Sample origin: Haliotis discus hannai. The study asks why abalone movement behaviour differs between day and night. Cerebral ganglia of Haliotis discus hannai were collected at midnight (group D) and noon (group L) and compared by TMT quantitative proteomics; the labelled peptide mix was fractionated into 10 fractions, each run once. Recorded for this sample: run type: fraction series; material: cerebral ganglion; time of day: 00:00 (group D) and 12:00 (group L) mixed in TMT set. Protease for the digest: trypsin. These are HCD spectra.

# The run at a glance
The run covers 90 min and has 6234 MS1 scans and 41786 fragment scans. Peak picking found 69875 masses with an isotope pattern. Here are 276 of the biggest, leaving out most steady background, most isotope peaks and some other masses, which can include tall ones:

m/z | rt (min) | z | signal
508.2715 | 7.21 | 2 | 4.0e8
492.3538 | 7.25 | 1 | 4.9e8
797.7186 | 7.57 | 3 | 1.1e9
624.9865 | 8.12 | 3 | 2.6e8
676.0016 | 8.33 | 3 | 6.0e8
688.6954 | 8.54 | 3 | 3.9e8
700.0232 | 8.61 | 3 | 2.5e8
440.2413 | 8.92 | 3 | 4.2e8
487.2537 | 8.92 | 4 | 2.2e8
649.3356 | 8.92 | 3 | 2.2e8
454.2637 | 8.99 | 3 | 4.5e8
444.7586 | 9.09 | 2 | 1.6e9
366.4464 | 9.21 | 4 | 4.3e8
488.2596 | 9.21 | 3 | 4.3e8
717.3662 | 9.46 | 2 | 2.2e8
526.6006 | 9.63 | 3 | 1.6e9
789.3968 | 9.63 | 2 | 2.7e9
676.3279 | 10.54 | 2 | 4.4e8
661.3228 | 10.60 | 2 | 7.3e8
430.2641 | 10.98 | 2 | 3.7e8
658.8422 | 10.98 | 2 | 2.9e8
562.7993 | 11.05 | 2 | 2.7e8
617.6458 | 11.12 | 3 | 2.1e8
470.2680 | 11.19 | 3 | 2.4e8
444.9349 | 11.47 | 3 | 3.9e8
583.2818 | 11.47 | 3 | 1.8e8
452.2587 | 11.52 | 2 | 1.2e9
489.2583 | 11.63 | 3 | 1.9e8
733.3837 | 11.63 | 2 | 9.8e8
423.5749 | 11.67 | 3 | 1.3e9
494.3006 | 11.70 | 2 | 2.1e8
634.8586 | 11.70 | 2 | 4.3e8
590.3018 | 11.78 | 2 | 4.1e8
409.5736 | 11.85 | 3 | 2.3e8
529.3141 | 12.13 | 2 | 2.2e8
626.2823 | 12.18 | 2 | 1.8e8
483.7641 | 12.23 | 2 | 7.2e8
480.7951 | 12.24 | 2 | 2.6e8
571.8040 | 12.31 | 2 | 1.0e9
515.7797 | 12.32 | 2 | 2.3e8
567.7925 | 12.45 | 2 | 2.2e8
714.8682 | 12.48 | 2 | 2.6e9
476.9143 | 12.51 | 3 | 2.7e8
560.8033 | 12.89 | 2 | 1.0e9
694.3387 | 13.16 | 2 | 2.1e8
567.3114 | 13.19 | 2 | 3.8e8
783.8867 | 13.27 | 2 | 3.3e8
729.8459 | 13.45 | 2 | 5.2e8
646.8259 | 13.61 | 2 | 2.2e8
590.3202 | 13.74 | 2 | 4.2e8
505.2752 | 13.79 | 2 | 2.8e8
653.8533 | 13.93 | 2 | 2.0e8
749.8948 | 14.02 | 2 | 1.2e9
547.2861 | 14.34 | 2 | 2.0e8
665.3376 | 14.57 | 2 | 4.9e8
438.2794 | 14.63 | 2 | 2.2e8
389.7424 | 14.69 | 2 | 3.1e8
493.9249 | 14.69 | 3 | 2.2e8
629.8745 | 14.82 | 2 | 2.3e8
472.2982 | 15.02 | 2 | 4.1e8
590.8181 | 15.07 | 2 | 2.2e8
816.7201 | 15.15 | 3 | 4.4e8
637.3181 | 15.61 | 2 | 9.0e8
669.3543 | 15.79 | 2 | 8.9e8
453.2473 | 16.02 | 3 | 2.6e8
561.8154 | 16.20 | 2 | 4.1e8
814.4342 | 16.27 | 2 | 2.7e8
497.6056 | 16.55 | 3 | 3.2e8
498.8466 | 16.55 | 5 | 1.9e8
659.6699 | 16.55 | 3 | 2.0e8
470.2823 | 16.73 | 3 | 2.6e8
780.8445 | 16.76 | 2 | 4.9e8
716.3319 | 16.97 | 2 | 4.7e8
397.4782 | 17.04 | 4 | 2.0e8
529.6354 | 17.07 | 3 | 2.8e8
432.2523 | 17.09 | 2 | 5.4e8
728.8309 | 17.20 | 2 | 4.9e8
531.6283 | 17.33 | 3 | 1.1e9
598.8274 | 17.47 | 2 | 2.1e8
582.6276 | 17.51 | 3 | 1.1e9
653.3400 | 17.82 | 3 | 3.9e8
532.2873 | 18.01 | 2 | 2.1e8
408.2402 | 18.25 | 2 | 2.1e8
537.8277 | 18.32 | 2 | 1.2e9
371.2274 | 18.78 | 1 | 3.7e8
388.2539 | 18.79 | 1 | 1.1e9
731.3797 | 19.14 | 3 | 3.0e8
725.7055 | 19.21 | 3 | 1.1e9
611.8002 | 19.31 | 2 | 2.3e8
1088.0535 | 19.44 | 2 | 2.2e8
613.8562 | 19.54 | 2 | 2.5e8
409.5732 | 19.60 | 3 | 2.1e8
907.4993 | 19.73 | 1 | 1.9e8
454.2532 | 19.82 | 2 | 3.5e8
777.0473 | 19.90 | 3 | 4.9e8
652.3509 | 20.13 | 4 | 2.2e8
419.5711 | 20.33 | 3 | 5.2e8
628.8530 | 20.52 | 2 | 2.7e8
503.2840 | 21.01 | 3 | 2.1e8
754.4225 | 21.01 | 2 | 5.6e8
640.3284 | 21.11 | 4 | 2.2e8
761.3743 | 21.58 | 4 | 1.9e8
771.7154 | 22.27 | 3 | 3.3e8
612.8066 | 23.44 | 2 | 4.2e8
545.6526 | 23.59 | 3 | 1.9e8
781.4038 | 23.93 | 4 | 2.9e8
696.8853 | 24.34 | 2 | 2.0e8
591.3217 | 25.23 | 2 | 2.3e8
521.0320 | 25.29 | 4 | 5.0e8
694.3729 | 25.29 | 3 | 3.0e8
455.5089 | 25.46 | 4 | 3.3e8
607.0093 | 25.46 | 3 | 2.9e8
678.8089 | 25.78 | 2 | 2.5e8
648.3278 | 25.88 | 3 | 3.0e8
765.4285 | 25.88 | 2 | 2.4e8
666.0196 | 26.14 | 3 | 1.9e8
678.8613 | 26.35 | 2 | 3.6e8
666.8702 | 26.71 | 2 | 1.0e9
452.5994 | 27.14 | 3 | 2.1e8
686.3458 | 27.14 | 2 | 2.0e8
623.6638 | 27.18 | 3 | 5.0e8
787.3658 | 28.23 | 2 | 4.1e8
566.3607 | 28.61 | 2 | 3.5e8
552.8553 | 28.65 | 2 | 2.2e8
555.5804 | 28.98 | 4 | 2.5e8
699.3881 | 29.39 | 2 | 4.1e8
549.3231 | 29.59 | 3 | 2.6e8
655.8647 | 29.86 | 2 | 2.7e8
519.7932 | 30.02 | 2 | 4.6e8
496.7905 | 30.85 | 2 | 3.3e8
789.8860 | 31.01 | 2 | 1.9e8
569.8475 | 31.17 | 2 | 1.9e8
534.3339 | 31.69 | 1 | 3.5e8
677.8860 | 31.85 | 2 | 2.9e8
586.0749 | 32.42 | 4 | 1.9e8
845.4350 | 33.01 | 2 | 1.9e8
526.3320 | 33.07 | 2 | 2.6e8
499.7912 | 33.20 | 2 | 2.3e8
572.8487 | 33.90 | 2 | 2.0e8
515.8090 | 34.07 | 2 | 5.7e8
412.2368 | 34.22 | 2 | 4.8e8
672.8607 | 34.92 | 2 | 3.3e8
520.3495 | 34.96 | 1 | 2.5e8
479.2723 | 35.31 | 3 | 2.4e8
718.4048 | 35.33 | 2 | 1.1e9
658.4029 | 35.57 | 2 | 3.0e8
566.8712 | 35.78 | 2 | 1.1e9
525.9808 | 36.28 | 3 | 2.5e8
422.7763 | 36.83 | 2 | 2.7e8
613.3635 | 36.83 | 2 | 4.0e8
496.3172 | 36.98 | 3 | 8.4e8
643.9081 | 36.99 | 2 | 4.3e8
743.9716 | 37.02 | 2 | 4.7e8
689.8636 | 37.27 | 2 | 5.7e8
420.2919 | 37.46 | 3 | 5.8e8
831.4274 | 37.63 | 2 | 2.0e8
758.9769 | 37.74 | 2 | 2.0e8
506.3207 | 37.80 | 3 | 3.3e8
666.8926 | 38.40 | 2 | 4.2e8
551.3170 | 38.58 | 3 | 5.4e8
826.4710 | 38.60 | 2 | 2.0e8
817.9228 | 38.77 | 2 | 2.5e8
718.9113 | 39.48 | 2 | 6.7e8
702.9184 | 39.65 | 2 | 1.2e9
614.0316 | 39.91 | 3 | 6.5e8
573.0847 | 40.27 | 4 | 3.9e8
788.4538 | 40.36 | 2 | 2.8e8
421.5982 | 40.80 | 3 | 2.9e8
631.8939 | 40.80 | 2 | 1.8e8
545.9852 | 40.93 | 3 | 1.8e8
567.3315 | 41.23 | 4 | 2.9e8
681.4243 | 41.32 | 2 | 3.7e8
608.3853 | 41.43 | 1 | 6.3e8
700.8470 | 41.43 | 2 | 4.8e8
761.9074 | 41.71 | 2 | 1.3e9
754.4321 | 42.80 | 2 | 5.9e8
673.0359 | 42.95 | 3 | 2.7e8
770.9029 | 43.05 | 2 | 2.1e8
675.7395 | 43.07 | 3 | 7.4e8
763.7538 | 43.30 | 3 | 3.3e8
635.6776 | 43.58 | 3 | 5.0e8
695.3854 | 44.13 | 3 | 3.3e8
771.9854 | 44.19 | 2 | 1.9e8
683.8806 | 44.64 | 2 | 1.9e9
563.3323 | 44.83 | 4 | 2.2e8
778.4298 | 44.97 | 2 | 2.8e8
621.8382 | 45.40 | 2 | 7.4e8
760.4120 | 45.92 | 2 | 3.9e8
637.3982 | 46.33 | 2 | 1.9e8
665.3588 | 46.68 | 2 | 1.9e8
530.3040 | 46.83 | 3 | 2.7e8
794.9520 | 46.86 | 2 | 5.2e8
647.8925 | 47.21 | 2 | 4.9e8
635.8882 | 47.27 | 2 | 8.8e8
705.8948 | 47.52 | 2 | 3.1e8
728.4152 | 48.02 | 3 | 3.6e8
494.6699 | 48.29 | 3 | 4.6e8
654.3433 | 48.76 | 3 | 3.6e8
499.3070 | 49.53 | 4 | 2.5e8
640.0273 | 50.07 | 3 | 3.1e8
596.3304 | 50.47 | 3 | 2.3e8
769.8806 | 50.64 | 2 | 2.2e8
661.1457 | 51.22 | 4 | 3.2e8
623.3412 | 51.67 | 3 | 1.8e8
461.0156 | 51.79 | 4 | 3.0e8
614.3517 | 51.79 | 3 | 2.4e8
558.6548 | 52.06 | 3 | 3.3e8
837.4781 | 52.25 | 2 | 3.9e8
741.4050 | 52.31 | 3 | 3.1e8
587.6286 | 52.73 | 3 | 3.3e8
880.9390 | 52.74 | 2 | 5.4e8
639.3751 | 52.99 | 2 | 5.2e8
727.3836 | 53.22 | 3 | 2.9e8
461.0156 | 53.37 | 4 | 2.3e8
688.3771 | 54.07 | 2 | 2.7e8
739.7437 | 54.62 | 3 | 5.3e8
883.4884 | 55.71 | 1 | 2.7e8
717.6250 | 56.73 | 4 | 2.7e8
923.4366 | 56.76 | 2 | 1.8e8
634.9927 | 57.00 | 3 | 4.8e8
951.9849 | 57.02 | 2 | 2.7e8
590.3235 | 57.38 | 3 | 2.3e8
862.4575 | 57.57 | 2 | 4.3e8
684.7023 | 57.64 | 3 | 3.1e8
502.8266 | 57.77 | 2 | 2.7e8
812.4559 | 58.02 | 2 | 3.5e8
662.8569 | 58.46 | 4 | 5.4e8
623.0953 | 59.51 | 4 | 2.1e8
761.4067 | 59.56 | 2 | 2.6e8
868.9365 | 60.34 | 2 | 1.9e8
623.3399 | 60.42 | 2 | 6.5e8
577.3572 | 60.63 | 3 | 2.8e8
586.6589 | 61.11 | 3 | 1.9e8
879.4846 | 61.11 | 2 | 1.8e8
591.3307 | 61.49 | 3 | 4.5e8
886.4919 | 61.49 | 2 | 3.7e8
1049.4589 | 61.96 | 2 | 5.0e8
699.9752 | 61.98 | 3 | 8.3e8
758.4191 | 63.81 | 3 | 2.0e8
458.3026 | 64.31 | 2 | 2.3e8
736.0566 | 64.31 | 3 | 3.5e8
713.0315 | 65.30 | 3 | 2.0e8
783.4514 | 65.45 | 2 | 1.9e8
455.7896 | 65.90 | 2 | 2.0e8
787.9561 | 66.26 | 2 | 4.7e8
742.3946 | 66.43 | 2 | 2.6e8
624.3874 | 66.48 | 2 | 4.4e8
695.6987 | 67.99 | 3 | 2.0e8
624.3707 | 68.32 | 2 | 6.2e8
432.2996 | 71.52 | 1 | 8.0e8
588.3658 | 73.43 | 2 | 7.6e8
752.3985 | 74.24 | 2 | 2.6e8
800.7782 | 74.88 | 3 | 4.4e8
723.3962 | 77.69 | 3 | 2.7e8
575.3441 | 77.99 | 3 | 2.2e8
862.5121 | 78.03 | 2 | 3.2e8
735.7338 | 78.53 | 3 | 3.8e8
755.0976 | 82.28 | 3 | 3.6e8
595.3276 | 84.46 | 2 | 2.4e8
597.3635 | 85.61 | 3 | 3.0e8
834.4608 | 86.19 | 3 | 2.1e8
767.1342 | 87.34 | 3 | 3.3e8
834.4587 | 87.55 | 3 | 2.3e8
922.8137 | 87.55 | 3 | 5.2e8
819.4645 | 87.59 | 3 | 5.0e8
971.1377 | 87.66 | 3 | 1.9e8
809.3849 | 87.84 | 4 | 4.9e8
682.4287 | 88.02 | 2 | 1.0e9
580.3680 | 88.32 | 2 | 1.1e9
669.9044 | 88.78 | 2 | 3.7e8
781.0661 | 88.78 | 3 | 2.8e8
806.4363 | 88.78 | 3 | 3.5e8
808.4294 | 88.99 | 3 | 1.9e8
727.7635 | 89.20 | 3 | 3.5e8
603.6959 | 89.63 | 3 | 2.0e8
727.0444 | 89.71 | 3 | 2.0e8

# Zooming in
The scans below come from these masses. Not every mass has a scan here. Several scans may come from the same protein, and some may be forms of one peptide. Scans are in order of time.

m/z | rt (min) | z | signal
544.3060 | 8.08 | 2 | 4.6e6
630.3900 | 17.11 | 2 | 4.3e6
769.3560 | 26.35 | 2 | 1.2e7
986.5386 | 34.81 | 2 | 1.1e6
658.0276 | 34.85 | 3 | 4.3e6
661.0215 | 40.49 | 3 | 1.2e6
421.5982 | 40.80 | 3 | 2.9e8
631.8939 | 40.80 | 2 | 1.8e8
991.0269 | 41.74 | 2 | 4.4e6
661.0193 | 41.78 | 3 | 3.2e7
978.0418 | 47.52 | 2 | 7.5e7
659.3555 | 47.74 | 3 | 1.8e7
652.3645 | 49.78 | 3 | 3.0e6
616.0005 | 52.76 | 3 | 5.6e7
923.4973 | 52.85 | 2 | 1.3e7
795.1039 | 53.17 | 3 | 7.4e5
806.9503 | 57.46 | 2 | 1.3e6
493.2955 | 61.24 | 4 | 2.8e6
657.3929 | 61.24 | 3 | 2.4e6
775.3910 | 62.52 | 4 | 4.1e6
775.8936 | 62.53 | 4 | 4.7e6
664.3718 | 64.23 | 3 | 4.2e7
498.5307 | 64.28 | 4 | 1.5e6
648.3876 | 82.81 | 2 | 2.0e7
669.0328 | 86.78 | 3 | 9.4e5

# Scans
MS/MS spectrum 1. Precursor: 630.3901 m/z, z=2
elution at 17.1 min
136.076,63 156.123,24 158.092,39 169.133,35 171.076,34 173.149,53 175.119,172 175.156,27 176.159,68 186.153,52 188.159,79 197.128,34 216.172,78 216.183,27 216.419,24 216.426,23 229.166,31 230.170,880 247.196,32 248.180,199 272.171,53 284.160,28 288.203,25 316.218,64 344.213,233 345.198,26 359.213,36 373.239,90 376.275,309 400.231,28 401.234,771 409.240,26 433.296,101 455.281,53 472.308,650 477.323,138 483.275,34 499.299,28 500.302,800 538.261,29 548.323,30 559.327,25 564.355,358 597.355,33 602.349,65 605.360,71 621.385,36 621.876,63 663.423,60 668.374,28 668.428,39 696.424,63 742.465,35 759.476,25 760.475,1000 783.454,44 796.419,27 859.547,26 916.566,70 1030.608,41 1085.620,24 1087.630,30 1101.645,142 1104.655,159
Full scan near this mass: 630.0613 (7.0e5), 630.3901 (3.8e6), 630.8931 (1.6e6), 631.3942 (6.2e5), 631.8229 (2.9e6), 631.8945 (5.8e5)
Leading candidate: [+229.1629]-NGVPVSTK[+229.1629]
Assignment confidence: very high, 99%
Source protein: Hemocyanin type 1 (A0A7R6RYX0, Haliotis discus)
Matched peaks:
376.275  y1
477.323  y2
564.355  y3
663.423  y4
760.475  y5
859.547  y6
916.566  y7
344.213  b1
401.234  b2
500.302  b3
597.355  b4
696.424  b5
783.454  b6
742.465  y5-H2O
483.275  b3-NH3
316.218  a1
373.239  a2
472.308  a3
668.428  a5
621.385  precursor-H2O 2+
621.876  precursor-NH3 2+
169.133  internal-VP-CO
197.128  internal-VP
284.160  internal-PVS
230.170  cleaved tag

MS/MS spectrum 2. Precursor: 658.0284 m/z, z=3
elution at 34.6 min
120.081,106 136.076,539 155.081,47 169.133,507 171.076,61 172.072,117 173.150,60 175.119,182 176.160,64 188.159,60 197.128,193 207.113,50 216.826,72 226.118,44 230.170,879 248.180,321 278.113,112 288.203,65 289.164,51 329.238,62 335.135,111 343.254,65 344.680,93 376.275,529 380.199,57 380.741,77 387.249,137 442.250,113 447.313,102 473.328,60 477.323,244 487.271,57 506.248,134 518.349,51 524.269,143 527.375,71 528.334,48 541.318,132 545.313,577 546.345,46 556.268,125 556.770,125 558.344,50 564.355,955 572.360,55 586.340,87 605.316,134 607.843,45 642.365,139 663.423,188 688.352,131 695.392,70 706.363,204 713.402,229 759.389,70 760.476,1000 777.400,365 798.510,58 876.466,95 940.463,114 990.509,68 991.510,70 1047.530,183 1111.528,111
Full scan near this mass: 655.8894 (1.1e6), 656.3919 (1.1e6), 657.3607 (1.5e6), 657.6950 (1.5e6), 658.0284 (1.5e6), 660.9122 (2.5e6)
Leading candidate: [+229.1629]-M[+15.9949]EVTAYNGVPVSTK[+229.1629] as its M+2 isotope
Assignment confidence: very high, 99%
Source protein: Hemocyanin type 1 (A0A7R6RYX0, Haliotis discus)
Matched peaks:
376.275  y1
477.323  y2
564.355  y3
663.423  y4
760.476  y5
380.741  y5 2+
506.248  b2
605.316  b3
706.363  b4
777.400  b5
940.463  b6
1111.528  b8
546.345  y3-H2O
442.250  b2-CH4SO
541.318  b3-CH4SO
642.365  b4-CH4SO
688.352  b4-H2O
713.402  b5-CH4SO
759.389  b5-H2O
876.466  b6-CH4SO
990.509  b7-CH4SO
1047.530  b8-CH4SO
169.133  internal-VP-CO
172.072  internal-NG
197.128  internal-VP
278.113  internal-YN
335.135  internal-YNG
136.076  imm. Y
230.170  cleaved tag
991.510  b7-CH4SO isotope

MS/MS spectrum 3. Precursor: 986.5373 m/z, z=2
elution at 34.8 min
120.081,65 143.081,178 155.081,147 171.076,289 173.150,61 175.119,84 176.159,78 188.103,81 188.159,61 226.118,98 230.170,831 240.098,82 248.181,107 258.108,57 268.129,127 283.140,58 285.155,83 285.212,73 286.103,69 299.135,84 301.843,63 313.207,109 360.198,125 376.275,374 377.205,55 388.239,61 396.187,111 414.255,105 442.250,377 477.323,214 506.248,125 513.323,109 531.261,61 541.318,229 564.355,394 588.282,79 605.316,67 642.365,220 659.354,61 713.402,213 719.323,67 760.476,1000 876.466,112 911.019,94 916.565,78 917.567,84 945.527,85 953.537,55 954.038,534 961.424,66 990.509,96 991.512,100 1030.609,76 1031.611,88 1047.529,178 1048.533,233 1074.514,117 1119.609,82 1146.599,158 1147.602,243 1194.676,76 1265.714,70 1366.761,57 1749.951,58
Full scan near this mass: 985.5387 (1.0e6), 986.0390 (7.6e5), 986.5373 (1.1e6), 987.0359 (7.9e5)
Leading candidate: [+229.1629]-M[+15.9949]EVTAYNGVPVSTK[+229.1629] as its M+2 isotope
Assignment confidence: moderate, 75%
Not ruled out: [+229.1629]-M[+15.9949]EVTAYN[+0.9840]GVPVSTK[+229.1629] as its M+1 isotope [very low, 20%]
Source protein: Hemocyanin type 1 (A0A7R6RYX0, Haliotis discus)
Matched peaks, taking the likeliest candidate:
376.275  y1
477.323  y2
564.355  y3
760.476  y5
916.565  y7
1030.609  y8
377.205  b1
506.248  b2
605.316  b3
442.250  b2-CH4SO
541.318  b3-CH4SO
642.365  b4-CH4SO
713.402  b5-CH4SO
876.466  b6-CH4SO
990.509  b7-CH4SO
1047.529  b8-CH4SO
1146.599  b9-CH4SO
953.537  precursor-CH4SO 2+
230.170  cleaved tag
917.567  y7 isotope
954.038  precursor-CH4SO 2+ isotope
991.512  b7-CH4SO isotope
1031.611  y8 isotope
1048.533  b8-CH4SO isotope
1147.602  b9-CH4SO isotope

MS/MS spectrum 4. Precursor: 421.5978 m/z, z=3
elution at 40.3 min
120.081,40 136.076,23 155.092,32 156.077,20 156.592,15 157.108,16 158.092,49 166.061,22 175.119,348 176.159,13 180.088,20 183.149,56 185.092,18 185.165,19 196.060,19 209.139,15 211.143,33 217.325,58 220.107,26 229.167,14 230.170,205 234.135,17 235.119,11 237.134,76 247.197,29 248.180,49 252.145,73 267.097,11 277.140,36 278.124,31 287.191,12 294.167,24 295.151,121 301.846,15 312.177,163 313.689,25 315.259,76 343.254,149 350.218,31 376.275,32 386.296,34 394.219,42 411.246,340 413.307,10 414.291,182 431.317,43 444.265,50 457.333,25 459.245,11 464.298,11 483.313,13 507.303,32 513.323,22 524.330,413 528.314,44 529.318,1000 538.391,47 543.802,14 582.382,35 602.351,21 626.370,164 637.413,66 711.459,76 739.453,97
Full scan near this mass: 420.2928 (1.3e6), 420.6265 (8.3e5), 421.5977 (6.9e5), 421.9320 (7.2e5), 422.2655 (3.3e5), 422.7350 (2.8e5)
Leading candidate: [+229.1629]-LADPLIVHR
Assignment confidence: very high, 99%
Source protein: Hemocyanin type 1 (A0A7R6RYX0, Haliotis discus)
Matched peaks:
175.119  y1
312.177  y2
156.592  y2 2+
411.246  y3
524.330  y4
637.413  y5
343.254  b1
414.291  b2
529.318  b3
626.370  b4
739.453  b5
157.108  y1-H2O
158.092  y1-NH3
294.167  y2-H2O
295.151  y2-NH3
394.219  y3-NH3
507.303  y4-NH3
315.259  a1
386.296  a2
711.459  a5
183.149  internal-PL-CO
209.139  internal-VH-CO
211.143  internal-PL
237.134  internal-VH
350.218  internal-IVH
230.170  cleaved tag

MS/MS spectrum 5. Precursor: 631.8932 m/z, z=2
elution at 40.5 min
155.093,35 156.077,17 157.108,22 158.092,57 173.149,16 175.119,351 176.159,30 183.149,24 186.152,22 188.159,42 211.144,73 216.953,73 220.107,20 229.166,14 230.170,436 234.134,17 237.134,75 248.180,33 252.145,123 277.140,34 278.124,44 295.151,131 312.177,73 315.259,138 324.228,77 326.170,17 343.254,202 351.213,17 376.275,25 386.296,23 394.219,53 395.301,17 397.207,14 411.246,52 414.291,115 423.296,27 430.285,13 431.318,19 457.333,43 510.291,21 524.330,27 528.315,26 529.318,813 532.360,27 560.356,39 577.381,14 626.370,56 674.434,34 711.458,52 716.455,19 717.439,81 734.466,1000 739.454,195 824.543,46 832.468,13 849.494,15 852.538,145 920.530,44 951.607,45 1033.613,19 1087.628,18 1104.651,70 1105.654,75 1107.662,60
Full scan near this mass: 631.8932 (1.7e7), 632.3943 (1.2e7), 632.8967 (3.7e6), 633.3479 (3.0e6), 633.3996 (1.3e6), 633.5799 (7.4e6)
The same neutral mass as scan 4, at another charge and at about the same time. Recurring here: that scan's b2, b3, b4, b5, y1, y2, y3 and y4.
Leading candidate: [+229.1629]-LADPLIVHR
Assignment confidence: very high, 99%
Source protein: Hemocyanin type 1 (A0A7R6RYX0, Haliotis discus)
Matched peaks:
175.119  y1
312.177  y2
411.246  y3
524.330  y4
734.466  y6
849.494  y7
920.530  y8
343.254  b1
414.291  b2
529.318  b3
626.370  b4
739.454  b5
852.538  b6
951.607  b7
157.108  y1-H2O
158.092  y1-NH3
295.151  y2-NH3
394.219  y3-NH3
717.439  y6-NH3
832.468  y7-NH3
315.259  a1
386.296  a2
711.458  a5
824.543  a6
183.149  internal-PL-CO
211.144  internal-PL
237.134  internal-VH
324.228  internal-PLI
326.170  internal-DPL
397.207  internal-ADPL
423.296  internal-PLIV
560.356  internal-PLIVH
230.170  cleaved tag

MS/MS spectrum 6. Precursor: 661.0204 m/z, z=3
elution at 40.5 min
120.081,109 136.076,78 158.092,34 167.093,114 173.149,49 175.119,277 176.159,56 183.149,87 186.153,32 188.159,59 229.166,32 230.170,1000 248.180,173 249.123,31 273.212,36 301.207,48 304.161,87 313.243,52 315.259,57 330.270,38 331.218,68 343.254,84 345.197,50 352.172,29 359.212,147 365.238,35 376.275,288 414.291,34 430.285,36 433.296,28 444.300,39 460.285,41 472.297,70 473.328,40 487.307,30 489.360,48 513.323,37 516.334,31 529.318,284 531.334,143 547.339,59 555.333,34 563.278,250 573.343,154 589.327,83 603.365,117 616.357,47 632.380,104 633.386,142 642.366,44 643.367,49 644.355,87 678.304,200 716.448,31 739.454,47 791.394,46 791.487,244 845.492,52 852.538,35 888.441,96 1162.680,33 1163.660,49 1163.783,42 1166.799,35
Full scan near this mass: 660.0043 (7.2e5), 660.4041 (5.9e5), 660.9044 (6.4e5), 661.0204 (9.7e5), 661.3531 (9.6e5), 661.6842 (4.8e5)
Leading candidate: SGTK[+229.1629]IEFTPIDSSVDR
Assignment confidence: very high, 99%
Source protein: Hemocyanin type 1 (A0A7R6RYX0, Haliotis discus)
Matched peaks:
175.119  y1
563.278  y5
678.304  y6
791.394  y7
888.441  y8
603.365  b4
716.448  b5
845.492  b6
158.092  y1-NH3
643.367  b10-H2O 2+
516.334  internal-GTK[+229.1629]
120.081  imm. F
230.170  cleaved tag

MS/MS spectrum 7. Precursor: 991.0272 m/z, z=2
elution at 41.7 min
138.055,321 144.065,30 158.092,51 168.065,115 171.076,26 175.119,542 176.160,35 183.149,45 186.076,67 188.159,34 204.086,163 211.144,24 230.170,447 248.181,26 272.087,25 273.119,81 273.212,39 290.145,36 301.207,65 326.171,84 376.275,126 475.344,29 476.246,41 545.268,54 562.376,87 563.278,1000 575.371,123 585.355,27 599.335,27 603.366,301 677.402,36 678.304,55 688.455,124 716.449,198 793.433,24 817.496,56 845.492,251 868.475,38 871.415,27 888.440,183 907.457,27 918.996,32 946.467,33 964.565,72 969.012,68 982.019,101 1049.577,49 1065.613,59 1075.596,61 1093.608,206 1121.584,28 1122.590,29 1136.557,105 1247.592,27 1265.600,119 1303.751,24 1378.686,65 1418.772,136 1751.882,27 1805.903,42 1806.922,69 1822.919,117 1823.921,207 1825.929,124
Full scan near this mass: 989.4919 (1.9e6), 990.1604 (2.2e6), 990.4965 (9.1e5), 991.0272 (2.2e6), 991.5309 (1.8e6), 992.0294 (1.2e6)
The same neutral mass as scan 6, at another charge. Shared peaks include scan 6's b4, b5, b6, y1, y5, y6 and y8.
Leading candidate: SGTK[+229.1629]IEFTPIDSSVDR
Assignment confidence: very high, 99%
Source protein: Hemocyanin type 1 (A0A7R6RYX0, Haliotis discus)
Matched peaks:
175.119  y1
290.145  y2
476.246  y4
563.278  y5
678.304  y6
888.440  y8
1136.557  y10
1265.600  y11
1378.686  y12
868.475  y13 2+
918.996  y14 2+
603.366  b4
716.449  b5
845.492  b6
1093.608  b8
1303.751  b10
1418.772  b11
1806.922  b15
158.092  y1-NH3
273.119  y2-NH3
545.268  y5-H2O
871.415  y8-NH3
1247.592  y11-H2O
585.355  b4-H2O
1075.596  b8-H2O
575.371  a4
688.455  a5
817.496  a6
1065.613  a8
982.019  precursor-H2O 2+
183.149  internal-PI-CO
211.144  internal-PI
326.171  internal-PID
230.170  cleaved tag

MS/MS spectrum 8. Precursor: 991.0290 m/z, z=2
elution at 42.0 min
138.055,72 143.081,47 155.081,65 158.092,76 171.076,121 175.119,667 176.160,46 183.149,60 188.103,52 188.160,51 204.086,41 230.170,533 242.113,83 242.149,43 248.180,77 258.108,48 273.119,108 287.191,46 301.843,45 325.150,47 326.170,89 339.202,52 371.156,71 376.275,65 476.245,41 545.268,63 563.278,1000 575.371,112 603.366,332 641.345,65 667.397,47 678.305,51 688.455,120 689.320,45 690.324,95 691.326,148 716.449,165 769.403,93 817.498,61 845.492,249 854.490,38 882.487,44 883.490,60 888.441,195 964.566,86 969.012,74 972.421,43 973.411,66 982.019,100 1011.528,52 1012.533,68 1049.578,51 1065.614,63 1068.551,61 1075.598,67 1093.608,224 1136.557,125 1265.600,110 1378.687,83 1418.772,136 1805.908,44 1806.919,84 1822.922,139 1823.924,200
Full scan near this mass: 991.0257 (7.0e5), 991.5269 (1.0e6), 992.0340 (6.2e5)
Same precursor as scan 7 and at about the same time. Recurring here: that scan's y1, y4, y5, y6, y8, y10, y11 and y12.
Leading candidate: SGTK[+229.1629]IEFTPIDSSVDR
Assignment confidence: very high, 99%
Source protein: Hemocyanin type 1 (A0A7R6RYX0, Haliotis discus)
Matched peaks:
175.119  y1
476.245  y4
563.278  y5
678.305  y6
888.441  y8
1136.557  y10
1265.600  y11
1378.687  y12
603.366  b4
716.449  b5
845.492  b6
1093.608  b8
1418.772  b11
1806.919  b15
158.092  y1-NH3
273.119  y2-NH3
545.268  y5-H2O
1075.598  b8-H2O
575.371  a4
688.455  a5
817.498  a6
1065.614  a8
982.019  precursor-H2O 2+
326.170  internal-PID
230.170  cleaved tag

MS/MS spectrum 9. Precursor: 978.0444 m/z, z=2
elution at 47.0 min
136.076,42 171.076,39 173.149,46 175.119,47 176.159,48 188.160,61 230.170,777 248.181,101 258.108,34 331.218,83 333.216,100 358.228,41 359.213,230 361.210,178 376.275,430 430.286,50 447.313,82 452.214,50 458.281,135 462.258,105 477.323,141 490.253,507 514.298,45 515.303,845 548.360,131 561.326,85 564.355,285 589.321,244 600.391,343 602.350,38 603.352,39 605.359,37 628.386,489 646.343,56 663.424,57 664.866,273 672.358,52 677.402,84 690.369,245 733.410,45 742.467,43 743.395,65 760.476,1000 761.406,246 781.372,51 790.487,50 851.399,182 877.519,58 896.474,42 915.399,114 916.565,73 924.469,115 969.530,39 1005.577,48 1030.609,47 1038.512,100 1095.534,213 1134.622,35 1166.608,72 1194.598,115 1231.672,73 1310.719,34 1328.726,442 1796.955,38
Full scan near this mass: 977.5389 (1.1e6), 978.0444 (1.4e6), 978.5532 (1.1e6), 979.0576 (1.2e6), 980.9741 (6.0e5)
Leading candidate: [+229.1629]-MEVTAYNGVPVSTK[+229.1629] as its M+1 isotope
Assignment confidence: very high, 99%
Source protein: Hemocyanin type 1 (A0A7R6RYX0, Haliotis discus)
Matched peaks:
376.275  y1
477.323  y2
564.355  y3
663.424  y4
760.476  y5
916.565  y7
1030.609  y8
361.210  b1
490.253  b2
589.321  b3
690.369  b4
761.406  b5
924.469  b6
1038.512  b7
1095.534  b8
1194.598  b9
742.467  y5-H2O
672.358  b4-H2O
743.395  b5-H2O
333.216  a1
462.258  a2
561.326  a3
733.410  a5
896.474  a6
1166.608  a9
136.076  imm. Y
230.170  cleaved tag

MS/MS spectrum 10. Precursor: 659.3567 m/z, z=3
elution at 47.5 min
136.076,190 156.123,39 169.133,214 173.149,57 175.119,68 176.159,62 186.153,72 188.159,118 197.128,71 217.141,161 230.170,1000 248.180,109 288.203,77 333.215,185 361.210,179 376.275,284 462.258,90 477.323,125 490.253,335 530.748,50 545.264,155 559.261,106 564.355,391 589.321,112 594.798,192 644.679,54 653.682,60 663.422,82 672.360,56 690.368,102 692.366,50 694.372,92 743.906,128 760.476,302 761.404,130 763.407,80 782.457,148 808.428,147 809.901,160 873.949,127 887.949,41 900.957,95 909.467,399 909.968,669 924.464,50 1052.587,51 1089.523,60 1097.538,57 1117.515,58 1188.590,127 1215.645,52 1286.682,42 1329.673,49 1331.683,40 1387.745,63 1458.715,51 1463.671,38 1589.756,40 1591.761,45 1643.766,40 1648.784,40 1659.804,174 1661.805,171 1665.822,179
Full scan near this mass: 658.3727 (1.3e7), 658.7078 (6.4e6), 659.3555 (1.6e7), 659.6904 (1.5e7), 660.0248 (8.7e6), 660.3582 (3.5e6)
Leading candidate: not identified

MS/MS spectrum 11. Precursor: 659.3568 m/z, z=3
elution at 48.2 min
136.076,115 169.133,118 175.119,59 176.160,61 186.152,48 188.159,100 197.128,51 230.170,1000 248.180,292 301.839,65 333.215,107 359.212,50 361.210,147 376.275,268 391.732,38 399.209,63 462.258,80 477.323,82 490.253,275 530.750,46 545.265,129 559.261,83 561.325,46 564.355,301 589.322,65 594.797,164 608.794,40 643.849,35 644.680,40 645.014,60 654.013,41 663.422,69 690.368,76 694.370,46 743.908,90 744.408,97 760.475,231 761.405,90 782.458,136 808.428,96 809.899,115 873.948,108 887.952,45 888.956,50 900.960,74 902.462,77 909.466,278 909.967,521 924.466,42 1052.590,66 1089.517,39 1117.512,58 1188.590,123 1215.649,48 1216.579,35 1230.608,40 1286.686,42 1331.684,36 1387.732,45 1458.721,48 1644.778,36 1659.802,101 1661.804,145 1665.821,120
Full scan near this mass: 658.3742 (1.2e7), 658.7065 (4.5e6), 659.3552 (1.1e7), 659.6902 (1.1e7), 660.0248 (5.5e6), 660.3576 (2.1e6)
Leading candidate: no confident match

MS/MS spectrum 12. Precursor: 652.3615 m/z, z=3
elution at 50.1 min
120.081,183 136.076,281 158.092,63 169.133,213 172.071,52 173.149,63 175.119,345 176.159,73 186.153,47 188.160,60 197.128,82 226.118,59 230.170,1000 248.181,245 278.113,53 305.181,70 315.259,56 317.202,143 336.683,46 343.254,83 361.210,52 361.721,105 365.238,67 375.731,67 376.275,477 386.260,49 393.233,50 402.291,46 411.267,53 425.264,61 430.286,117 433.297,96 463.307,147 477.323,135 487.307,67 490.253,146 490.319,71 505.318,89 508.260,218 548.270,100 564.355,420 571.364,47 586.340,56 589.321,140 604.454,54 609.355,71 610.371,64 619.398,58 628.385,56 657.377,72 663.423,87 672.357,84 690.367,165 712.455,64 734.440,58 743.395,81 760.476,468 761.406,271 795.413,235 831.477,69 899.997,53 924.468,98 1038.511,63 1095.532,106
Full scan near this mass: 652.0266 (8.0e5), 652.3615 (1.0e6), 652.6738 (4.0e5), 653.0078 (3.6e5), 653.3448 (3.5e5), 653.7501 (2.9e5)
Leading candidate: [+229.1629]-MEVTAYNGVPVSTK[+229.1629] as its M+1 isotope
Assignment confidence: very high, 99%
Source protein: Hemocyanin type 1 (A0A7R6RYX0, Haliotis discus)
Matched peaks:
376.275  y1
477.323  y2
564.355  y3
663.423  y4
760.476  y5
361.210  b1
490.253  b2
589.321  b3
690.367  b4
761.406  b5
924.468  b6
1038.511  b7
1095.532  b8
672.357  b4-H2O
743.395  b5-H2O
136.076  imm. Y
230.170  cleaved tag

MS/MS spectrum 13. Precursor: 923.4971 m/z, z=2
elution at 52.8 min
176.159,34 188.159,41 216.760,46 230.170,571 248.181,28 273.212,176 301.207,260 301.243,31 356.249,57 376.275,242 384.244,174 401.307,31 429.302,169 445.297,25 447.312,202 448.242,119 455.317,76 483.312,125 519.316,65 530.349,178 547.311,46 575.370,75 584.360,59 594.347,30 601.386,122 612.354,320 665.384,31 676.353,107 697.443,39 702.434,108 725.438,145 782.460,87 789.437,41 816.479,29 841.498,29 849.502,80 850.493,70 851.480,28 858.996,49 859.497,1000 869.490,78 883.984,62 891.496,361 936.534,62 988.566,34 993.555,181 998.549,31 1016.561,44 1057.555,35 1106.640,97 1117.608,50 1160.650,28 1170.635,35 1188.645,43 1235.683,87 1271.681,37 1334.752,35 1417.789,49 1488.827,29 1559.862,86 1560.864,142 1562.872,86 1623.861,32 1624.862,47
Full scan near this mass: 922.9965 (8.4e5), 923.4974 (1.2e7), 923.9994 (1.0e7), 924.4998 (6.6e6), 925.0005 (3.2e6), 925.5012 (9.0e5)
Leading candidate: [+229.1629]-AM[+15.9949]VELGSFTAM[+15.9949]AK[+229.1629]
Assignment confidence: very high, 99%
Source protein: Hemocyanin type 1 (A0A7R6RYX0, Haliotis discus)
Matched peaks:
376.275  y1
447.312  y2
594.347  y3
665.384  y4
1057.555  y8
1170.635  y9
301.207  b1
448.242  b2
547.311  b3
676.353  b4
789.437  b5
429.302  y2-H2O
530.349  y3-CH4SO
601.386  y4-CH4SO
702.434  y5-CH4SO
849.502  y6-CH4SO
936.534  y7-CH4SO
993.555  y8-CH4SO
1106.640  y9-CH4SO
1235.683  y10-CH4SO
1334.752  y11-CH4SO
384.244  b2-CH4SO
483.312  b3-CH4SO
612.354  b4-CH4SO
725.438  b5-CH4SO
782.460  b6-CH4SO
869.490  b7-CH4SO
1016.561  b8-CH4SO
1117.608  b9-CH4SO
1188.645  b10-CH4SO
273.212  a1
519.316  a3
891.496  precursor-CH4SO 2+
230.170  cleaved tag

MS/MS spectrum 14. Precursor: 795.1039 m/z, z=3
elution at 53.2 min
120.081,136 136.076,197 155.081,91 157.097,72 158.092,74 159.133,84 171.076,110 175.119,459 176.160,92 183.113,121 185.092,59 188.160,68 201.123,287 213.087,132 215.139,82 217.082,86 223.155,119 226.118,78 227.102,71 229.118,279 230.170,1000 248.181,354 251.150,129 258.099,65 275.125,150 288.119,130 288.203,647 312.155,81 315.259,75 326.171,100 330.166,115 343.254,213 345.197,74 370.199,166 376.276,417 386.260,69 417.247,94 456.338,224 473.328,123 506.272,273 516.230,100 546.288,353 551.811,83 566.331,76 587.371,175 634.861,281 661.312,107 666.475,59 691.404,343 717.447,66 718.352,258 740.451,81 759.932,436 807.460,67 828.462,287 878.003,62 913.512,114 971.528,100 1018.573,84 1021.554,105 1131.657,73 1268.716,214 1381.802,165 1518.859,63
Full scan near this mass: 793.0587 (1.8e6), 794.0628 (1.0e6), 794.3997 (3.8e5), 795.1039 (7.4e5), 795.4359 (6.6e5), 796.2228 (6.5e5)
Leading candidate: LDITDAVHHLHLK[+229.1629]DEEIR
Assignment confidence: very high, 99%
Source protein: Hemocyanin type 1 (A0A7R6RYX0, Haliotis discus)
Matched peaks:
175.119  y1
288.203  y2
417.247  y3
546.288  y4
661.312  y5
1018.573  y6
1131.657  y7
566.331  y7 2+
1268.716  y8
634.861  y8 2+
1381.802  y9
691.404  y9 2+
1518.859  y10
759.932  y10 2+
828.462  y11 2+
878.003  y12 2+
913.512  y13 2+
1021.554  y15 2+
229.118  b2
158.092  y1-NH3
201.123  a2
215.139  internal-IT
217.082  internal-TD
223.155  internal-HL-CO
251.150  internal-HL
275.125  internal-HH
288.119  internal-TDA
312.155  internal-DIT-H2O
330.166  internal-DIT
230.170  cleaved tag

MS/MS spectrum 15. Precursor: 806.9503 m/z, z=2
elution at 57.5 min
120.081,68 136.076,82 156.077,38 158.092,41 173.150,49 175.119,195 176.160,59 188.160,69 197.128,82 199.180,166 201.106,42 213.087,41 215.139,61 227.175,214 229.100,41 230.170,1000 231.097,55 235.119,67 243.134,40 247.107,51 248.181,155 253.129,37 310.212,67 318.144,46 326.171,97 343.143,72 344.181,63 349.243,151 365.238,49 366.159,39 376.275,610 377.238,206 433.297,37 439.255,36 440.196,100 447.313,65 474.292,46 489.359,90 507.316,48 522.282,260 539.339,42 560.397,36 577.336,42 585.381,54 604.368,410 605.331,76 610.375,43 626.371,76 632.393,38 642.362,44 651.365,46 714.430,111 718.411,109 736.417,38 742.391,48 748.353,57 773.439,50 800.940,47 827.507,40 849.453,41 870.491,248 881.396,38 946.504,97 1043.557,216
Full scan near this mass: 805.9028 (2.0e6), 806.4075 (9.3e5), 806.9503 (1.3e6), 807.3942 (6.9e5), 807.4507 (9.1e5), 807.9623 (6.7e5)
Leading candidate: [+229.1629]-FPMHPFSYK[+229.1629] as its M+1 isotope
Assignment confidence: high, 90%
Source protein: Hemocyanin type 1 (A0A7R6RYX0, Haliotis discus)
Matched peaks:
376.275  y1
539.339  y2
626.371  y3
773.439  y4
870.491  y5
377.238  b1
474.292  b2
605.331  b3
742.391  b4
349.243  a1
577.336  a3
366.159  internal-PMH
120.081  imm. F
136.076  imm. Y
230.170  cleaved tag

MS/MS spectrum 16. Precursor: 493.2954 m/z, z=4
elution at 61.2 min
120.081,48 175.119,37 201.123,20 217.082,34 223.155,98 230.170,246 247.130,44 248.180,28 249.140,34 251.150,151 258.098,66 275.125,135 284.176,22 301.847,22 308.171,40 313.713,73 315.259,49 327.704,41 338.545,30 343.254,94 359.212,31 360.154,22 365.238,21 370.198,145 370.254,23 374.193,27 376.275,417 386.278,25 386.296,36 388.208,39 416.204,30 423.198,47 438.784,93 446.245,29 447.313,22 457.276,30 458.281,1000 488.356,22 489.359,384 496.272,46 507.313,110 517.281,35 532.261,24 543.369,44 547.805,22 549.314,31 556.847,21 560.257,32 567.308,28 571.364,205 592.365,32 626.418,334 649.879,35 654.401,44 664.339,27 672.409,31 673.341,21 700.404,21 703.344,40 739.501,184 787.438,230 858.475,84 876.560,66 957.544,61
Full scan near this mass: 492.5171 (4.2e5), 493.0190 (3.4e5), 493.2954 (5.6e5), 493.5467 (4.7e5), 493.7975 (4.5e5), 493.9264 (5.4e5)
Leading candidate: [+229.1629]-LDITDAVHHLHLK[+229.1629]
Assignment confidence: very high, 99%
Source protein: Hemocyanin type 1 (A0A7R6RYX0, Haliotis discus)
Matched peaks:
376.275  y1
489.359  y2
626.418  y3
313.713  y3 2+
739.501  y4
370.254  y4 2+
876.560  y5
438.784  y5 2+
507.313  y6 2+
338.545  y6 3+
556.847  y7 2+
592.365  y8 2+
649.879  y9 2+
700.404  y10 2+
343.254  b1
458.281  b2
571.364  b3
672.409  b4
787.438  b5
858.475  b6
957.544  b7
547.805  b8 2+
654.401  b4-H2O
315.259  a1
543.369  a3
217.082  internal-TD
223.155  internal-HL-CO
247.130  internal-HH-CO
251.150  internal-HL
275.125  internal-HH
308.171  internal-AVH
374.193  internal-VHH
388.208  internal-HHL
423.198  internal-DAVH
230.170  cleaved tag

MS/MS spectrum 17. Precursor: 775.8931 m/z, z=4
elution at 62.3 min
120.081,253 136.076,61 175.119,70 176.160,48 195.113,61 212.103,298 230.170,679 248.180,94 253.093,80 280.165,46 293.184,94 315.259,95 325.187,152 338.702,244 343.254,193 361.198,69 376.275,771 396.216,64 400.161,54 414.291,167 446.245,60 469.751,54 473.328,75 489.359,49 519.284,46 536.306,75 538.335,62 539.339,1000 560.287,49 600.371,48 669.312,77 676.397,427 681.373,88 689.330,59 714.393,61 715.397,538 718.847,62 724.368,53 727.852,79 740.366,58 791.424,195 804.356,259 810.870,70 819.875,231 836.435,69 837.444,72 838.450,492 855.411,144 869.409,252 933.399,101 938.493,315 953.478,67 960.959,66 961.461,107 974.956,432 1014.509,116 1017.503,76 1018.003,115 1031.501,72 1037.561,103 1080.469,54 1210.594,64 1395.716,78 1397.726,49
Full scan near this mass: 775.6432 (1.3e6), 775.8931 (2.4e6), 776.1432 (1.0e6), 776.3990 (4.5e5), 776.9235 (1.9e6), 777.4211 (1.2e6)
Leading candidate: [+229.1629]-SENEDEFTRVN[+0.9840]SVPNIVFDHYK[+229.1629] as its M+2 isotope
Assignment confidence: high, 90%
Source protein: Hemocyanin type 1 (A0A7R6RYX0, Haliotis discus)
Matched peaks:
376.275  y1
539.339  y2
676.397  y3
338.702  y3 2+
791.424  y4
396.216  y4 2+
938.493  y5
469.751  y5 2+
1037.561  y6
519.284  y6 2+
681.373  y9 2+
446.245  b2
560.287  b3
689.330  b4
804.356  b5
933.399  b6
1080.469  b7
669.312  b9 2+
718.847  b10 2+
819.875  b12 2+
869.409  b13 2+
974.956  b15 2+
1031.501  b16 2+
810.870  b12-H2O 2+
212.103  internal-PN
253.093  internal-DH
325.187  internal-PNI
400.161  internal-FDH
120.081  imm. F
136.076  imm. Y
230.170  cleaved tag

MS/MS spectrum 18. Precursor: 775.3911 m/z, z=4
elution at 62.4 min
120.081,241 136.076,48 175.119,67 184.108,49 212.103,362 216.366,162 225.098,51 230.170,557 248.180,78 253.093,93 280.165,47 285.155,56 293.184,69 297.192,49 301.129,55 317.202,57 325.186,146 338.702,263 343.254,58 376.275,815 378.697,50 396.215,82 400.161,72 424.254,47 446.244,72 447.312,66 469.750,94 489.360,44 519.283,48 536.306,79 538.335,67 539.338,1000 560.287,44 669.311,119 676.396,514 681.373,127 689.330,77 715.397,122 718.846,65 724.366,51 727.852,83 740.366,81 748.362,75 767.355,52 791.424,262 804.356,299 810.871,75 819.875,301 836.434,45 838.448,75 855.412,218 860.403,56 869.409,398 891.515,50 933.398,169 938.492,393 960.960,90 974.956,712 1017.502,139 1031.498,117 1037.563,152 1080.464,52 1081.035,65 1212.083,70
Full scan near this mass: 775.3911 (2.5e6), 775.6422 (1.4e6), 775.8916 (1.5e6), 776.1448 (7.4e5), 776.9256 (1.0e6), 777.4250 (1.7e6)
Leading candidate: [+229.1629]-SENEDEFTRVN[+0.9840]SVPNIVFDHYK[+229.1629]
Assignment confidence: high, 95%
Source protein: Hemocyanin type 1 (A0A7R6RYX0, Haliotis discus)
Matched peaks:
376.275  y1
539.338  y2
676.396  y3
338.702  y3 2+
791.424  y4
396.215  y4 2+
938.492  y5
469.750  y5 2+
1037.563  y6
519.283  y6 2+
681.373  y9 2+
317.202  b1
446.244  b2
560.287  b3
689.330  b4
804.356  b5
933.398  b6
1080.464  b7
669.311  b9 2+
718.846  b10 2+
819.875  b12 2+
869.409  b13 2+
974.956  b15 2+
1031.498  b16 2+
1081.035  b17 2+
1212.083  b19 2+
767.355  b11-H2O 2+
810.871  b12-H2O 2+
860.403  b13-H2O 2+
184.108  internal-PN-CO
212.103  internal-PN
225.098  internal-DH-CO
253.093  internal-DH
301.129  internal-HY
325.186  internal-PNI
400.161  internal-FDH
424.254  internal-VPNI
120.081  imm. F
136.076  imm. Y
230.170  cleaved tag

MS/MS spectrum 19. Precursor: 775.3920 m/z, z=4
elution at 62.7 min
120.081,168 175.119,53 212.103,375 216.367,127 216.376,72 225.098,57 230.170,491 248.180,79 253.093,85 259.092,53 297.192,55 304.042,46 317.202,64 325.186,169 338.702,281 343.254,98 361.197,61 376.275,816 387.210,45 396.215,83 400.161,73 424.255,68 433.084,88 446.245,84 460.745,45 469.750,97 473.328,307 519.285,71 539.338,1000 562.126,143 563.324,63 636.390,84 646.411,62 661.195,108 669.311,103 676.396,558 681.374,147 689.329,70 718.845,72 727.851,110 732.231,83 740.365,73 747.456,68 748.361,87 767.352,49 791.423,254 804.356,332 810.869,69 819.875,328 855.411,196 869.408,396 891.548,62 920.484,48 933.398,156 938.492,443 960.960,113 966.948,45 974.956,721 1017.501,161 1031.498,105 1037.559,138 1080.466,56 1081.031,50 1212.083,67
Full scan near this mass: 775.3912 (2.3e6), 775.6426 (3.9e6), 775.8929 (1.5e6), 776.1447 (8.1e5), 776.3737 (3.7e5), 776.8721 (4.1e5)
The same precursor as scan 18 and at about the same time. Recurring here: that scan's y3 2+, y4, y4 2+, y5, y5 2+, y6, y6 2+ and y9 2+.
Leading candidate: [+229.1629]-SENEDEFTRVN[+0.9840]SVPNIVFDHYK[+229.1629]
Assignment confidence: high, 95%
Source protein: Hemocyanin type 1 (A0A7R6RYX0, Haliotis discus)
Matched peaks:
376.275  y1
539.338  y2
676.396  y3
338.702  y3 2+
791.423  y4
396.215  y4 2+
938.492  y5
469.750  y5 2+
1037.559  y6
519.285  y6 2+
681.374  y9 2+
317.202  b1
446.245  b2
689.329  b4
804.356  b5
933.398  b6
1080.466  b7
669.311  b9 2+
718.845  b10 2+
819.875  b12 2+
869.408  b13 2+
974.956  b15 2+
1031.498  b16 2+
1081.031  b17 2+
1212.083  b19 2+
387.210  y4-H2O 2+
920.484  y5-H2O
460.745  y5-H2O 2+
767.352  b11-H2O 2+
810.869  b12-H2O 2+
212.103  internal-PN
225.098  internal-DH-CO
253.093  internal-DH
325.186  internal-PNI
400.161  internal-FDH
424.255  internal-VPNI
120.081  imm. F
230.170  cleaved tag

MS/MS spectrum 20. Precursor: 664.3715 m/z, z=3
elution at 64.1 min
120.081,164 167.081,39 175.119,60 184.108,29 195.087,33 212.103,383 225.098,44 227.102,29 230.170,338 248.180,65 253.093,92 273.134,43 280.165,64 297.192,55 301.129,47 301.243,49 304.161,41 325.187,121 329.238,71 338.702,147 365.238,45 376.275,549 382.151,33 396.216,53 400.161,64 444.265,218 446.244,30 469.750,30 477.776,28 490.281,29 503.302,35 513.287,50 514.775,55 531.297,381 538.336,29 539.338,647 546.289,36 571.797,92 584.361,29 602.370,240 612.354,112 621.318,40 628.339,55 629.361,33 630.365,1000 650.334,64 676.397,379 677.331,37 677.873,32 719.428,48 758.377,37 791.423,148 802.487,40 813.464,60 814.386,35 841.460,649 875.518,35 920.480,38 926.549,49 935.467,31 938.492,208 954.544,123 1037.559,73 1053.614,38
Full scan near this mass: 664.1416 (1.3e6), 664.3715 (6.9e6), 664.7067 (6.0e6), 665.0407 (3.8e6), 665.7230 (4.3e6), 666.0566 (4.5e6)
Compared with scan 18, this peptide measures about 1107.44 Da lighter. Shared peaks include that scan's y2, y3, y3 2+, y4, y4 2+, y5, y5 2+ and y6.
Leading candidate: [+229.1629]-VN[+0.9840]SVPNIVFDHYK[+229.1629]
Assignment confidence: very high, 99%
Source protein: Hemocyanin type 1 (A0A7R6RYX0, Haliotis discus)
Matched peaks:
376.275  y1
539.338  y2
676.397  y3
338.702  y3 2+
791.423  y4
396.216  y4 2+
938.492  y5
469.750  y5 2+
1037.559  y6
329.238  b1
444.265  b2
531.297  b3
630.365  b4
841.460  b6
954.544  b7
1053.614  b8
920.480  y5-H2O
513.287  b3-H2O
612.354  b4-H2O
301.243  a1
503.302  a3
602.370  a4
813.464  a6
926.549  a7
184.108  internal-PN-CO
212.103  internal-PN
225.098  internal-DH-CO
253.093  internal-DH
273.134  internal-HY-CO
301.129  internal-HY
325.187  internal-PNI
400.161  internal-FDH
120.081  imm. F
230.170  cleaved tag

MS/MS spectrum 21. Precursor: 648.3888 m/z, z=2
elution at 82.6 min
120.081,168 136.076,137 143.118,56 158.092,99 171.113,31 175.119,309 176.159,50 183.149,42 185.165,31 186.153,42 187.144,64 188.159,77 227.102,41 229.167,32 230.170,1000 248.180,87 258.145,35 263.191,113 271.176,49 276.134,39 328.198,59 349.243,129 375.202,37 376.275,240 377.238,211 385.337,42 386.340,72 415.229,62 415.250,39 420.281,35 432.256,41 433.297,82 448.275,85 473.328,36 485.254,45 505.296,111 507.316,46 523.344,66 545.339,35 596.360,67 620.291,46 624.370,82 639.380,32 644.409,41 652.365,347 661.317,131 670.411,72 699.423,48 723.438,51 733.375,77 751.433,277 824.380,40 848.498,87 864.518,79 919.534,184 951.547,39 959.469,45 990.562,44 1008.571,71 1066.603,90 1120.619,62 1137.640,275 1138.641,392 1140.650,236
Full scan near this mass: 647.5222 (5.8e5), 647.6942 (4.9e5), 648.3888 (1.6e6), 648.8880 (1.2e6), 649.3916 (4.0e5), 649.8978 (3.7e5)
Leading candidate: [+229.1629]-FAGFVLSGIR
Assignment confidence: very high, 99%
Source protein: Hemocyanin type 1 (A0A7R6RYX0, Haliotis discus)
Matched peaks:
175.119  y1
432.256  y4
545.339  y5
644.409  y6
848.498  y8
919.534  y9
377.238  b1
448.275  b2
505.296  b3
652.365  b4
751.433  b5
864.518  b6
951.547  b7
1008.571  b8
158.092  y1-NH3
271.176  y2-NH3
328.198  y3-NH3
415.229  y4-NH3
990.562  b8-H2O
349.243  a1
420.281  a2
624.370  a4
723.438  a5
639.380  precursor-H2O 2+
258.145  internal-LSG
276.134  internal-AGF
375.202  internal-AGFV
120.081  imm. F
230.170  cleaved tag

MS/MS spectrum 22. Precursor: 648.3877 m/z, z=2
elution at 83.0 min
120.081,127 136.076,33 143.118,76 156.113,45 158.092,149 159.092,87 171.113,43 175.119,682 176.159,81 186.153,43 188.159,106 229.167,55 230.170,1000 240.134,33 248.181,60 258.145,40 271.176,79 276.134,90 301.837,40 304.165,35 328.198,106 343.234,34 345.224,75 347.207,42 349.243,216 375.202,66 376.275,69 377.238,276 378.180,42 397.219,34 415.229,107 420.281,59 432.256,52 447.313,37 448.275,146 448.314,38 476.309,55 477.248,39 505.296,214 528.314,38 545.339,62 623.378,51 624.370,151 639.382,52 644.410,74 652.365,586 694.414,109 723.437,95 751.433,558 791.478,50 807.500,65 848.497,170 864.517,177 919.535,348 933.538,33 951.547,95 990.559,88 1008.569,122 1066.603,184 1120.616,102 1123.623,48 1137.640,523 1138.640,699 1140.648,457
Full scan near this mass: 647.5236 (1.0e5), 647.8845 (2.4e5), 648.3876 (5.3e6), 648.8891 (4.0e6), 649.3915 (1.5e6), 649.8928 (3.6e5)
The same precursor as scan 21 and at about the same time. The peaks in common include that scan's b7, b8, y1, y4, y5, y6, y8 and y9.
Leading candidate: [+229.1629]-FAGFVLSGIR
Assignment confidence: very high, 99%
Source protein: Hemocyanin type 1 (A0A7R6RYX0, Haliotis discus)
Matched peaks:
175.119  y1
345.224  y3
432.256  y4
545.339  y5
644.410  y6
791.478  y7
848.497  y8
919.535  y9
377.238  b1
448.275  b2
505.296  b3
652.365  b4
751.433  b5
864.517  b6
951.547  b7
1008.569  b8
158.092  y1-NH3
271.176  y2-NH3
328.198  y3-NH3
415.229  y4-NH3
528.314  y5-NH3
933.538  b7-H2O
990.559  b8-H2O
349.243  a1
420.281  a2
624.370  a4
723.437  a5
639.382  precursor-H2O 2+
143.118  internal-GI-CO
171.113  internal-GI
240.134  internal-LSG-H2O
258.145  internal-LSG
276.134  internal-AGF
304.165  internal-GFV
375.202  internal-AGFV
120.081  imm. F
230.170  cleaved tag

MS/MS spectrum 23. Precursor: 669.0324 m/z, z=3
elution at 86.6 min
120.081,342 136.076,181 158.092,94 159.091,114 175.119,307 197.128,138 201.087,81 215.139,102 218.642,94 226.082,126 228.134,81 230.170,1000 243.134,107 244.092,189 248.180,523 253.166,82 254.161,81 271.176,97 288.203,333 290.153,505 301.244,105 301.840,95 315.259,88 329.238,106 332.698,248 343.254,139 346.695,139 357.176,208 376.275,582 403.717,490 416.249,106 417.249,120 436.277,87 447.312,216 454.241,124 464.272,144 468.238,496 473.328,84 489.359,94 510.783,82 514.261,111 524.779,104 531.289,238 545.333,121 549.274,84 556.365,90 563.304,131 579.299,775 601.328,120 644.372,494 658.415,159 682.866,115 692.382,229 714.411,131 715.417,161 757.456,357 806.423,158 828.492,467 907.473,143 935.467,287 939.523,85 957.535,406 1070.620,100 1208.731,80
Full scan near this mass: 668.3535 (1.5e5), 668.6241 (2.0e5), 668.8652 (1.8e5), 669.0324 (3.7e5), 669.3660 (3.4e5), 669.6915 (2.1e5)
Leading candidate: IRGHDINELEAIINELR
Assignment confidence: very high, 99%
Source protein: Hemocyanin type 1 (A0A7R6RYX0, Haliotis discus)
Matched peaks:
175.119  y1
288.203  y2
417.249  y3
531.289  y4
644.372  y5
757.456  y6
828.492  y7
957.535  y8
1070.620  y9
464.272  b4
579.299  b5
290.153  b5 2+
692.382  b6
346.695  b6 2+
806.423  b7
403.717  b7 2+
935.467  b8
468.238  b8 2+
524.779  b9 2+
158.092  y1-NH3
271.176  y2-NH3
514.261  y4-NH3
939.523  y8-H2O
253.166  b2-NH3
907.473  b16-NH3 2+
436.277  a4
201.087  internal-EA
215.139  internal-EL-CO
226.082  internal-NE-H2O
228.134  internal-IN
243.134  internal-EL
244.092  internal-NE
357.176  internal-INE

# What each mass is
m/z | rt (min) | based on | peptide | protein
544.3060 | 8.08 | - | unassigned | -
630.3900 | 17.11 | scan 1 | [+229.1629]-NGVPVSTK[+229.1629] | Hemocyanin type 1 (A0A7R6RYX0)
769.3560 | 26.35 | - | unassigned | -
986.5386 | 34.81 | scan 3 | [+229.1629]-M[+15.9949]EVTAYNGVPVSTK[+229.1629] as its M+2 isotope (uncertain) | Hemocyanin type 1 (A0A7R6RYX0)
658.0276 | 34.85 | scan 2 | [+229.1629]-M[+15.9949]EVTAYNGVPVSTK[+229.1629] as its M+2 isotope | Hemocyanin type 1 (A0A7R6RYX0)
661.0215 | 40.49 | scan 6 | SGTK[+229.1629]IEFTPIDSSVDR | Hemocyanin type 1 (A0A7R6RYX0)
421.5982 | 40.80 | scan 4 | [+229.1629]-LADPLIVHR | Hemocyanin type 1 (A0A7R6RYX0)
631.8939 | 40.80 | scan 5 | [+229.1629]-LADPLIVHR | Hemocyanin type 1 (A0A7R6RYX0)
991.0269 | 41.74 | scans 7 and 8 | SGTK[+229.1629]IEFTPIDSSVDR | Hemocyanin type 1 (A0A7R6RYX0)
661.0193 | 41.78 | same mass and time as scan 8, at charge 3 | SGTK[+229.1629]IEFTPIDSSVDR | Hemocyanin type 1 (A0A7R6RYX0)
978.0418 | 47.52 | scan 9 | [+229.1629]-MEVTAYNGVPVSTK[+229.1629] as its M+1 isotope | Hemocyanin type 1 (A0A7R6RYX0)
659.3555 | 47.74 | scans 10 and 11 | unassigned | -
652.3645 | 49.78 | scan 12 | [+229.1629]-MEVTAYNGVPVSTK[+229.1629] as its M+1 isotope | Hemocyanin type 1 (A0A7R6RYX0)
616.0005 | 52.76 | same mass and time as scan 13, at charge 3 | [+229.1629]-AM[+15.9949]VELGSFTAM[+15.9949]AK[+229.1629] | Hemocyanin type 1 (A0A7R6RYX0)
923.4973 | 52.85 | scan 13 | [+229.1629]-AM[+15.9949]VELGSFTAM[+15.9949]AK[+229.1629] | Hemocyanin type 1 (A0A7R6RYX0)
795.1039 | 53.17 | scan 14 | LDITDAVHHLHLK[+229.1629]DEEIR | Hemocyanin type 1 (A0A7R6RYX0)
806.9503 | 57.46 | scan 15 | [+229.1629]-FPMHPFSYK[+229.1629] as its M+1 isotope | Hemocyanin type 1 (A0A7R6RYX0)
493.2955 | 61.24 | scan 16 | [+229.1629]-LDITDAVHHLHLK[+229.1629] | Hemocyanin type 1 (A0A7R6RYX0)
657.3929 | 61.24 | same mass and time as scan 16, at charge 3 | [+229.1629]-LDITDAVHHLHLK[+229.1629] | Hemocyanin type 1 (A0A7R6RYX0)
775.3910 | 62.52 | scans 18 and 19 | [+229.1629]-SENEDEFTRVN[+0.9840]SVPNIVFDHYK[+229.1629] | Hemocyanin type 1 (A0A7R6RYX0)
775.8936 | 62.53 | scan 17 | [+229.1629]-SENEDEFTRVN[+0.9840]SVPNIVFDHYK[+229.1629] as its M+2 isotope | Hemocyanin type 1 (A0A7R6RYX0)
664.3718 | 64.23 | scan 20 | [+229.1629]-VN[+0.9840]SVPNIVFDHYK[+229.1629] | Hemocyanin type 1 (A0A7R6RYX0)
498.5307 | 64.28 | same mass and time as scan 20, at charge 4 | [+229.1629]-VN[+0.9840]SVPNIVFDHYK[+229.1629] | Hemocyanin type 1 (A0A7R6RYX0)
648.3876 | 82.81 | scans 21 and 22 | [+229.1629]-FAGFVLSGIR | Hemocyanin type 1 (A0A7R6RYX0)
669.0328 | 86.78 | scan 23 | IRGHDINELEAIINELR | Hemocyanin type 1 (A0A7R6RYX0)

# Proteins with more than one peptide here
- Scans 1, 2, 3, 4, 5, 6, 7, 8, 9, 12, 13, 14, 15, 16, 17, 18, 19, 20, 21, 22 and 23: 12 peptides of Hemocyanin type 1 (A0A7R6RYX0, Haliotis discus). These scans cover residues 3162-3192, 3202-3218, 3224-3233, 3276-3293, 3296-3318 and 3345-3373 of its 3420 residues.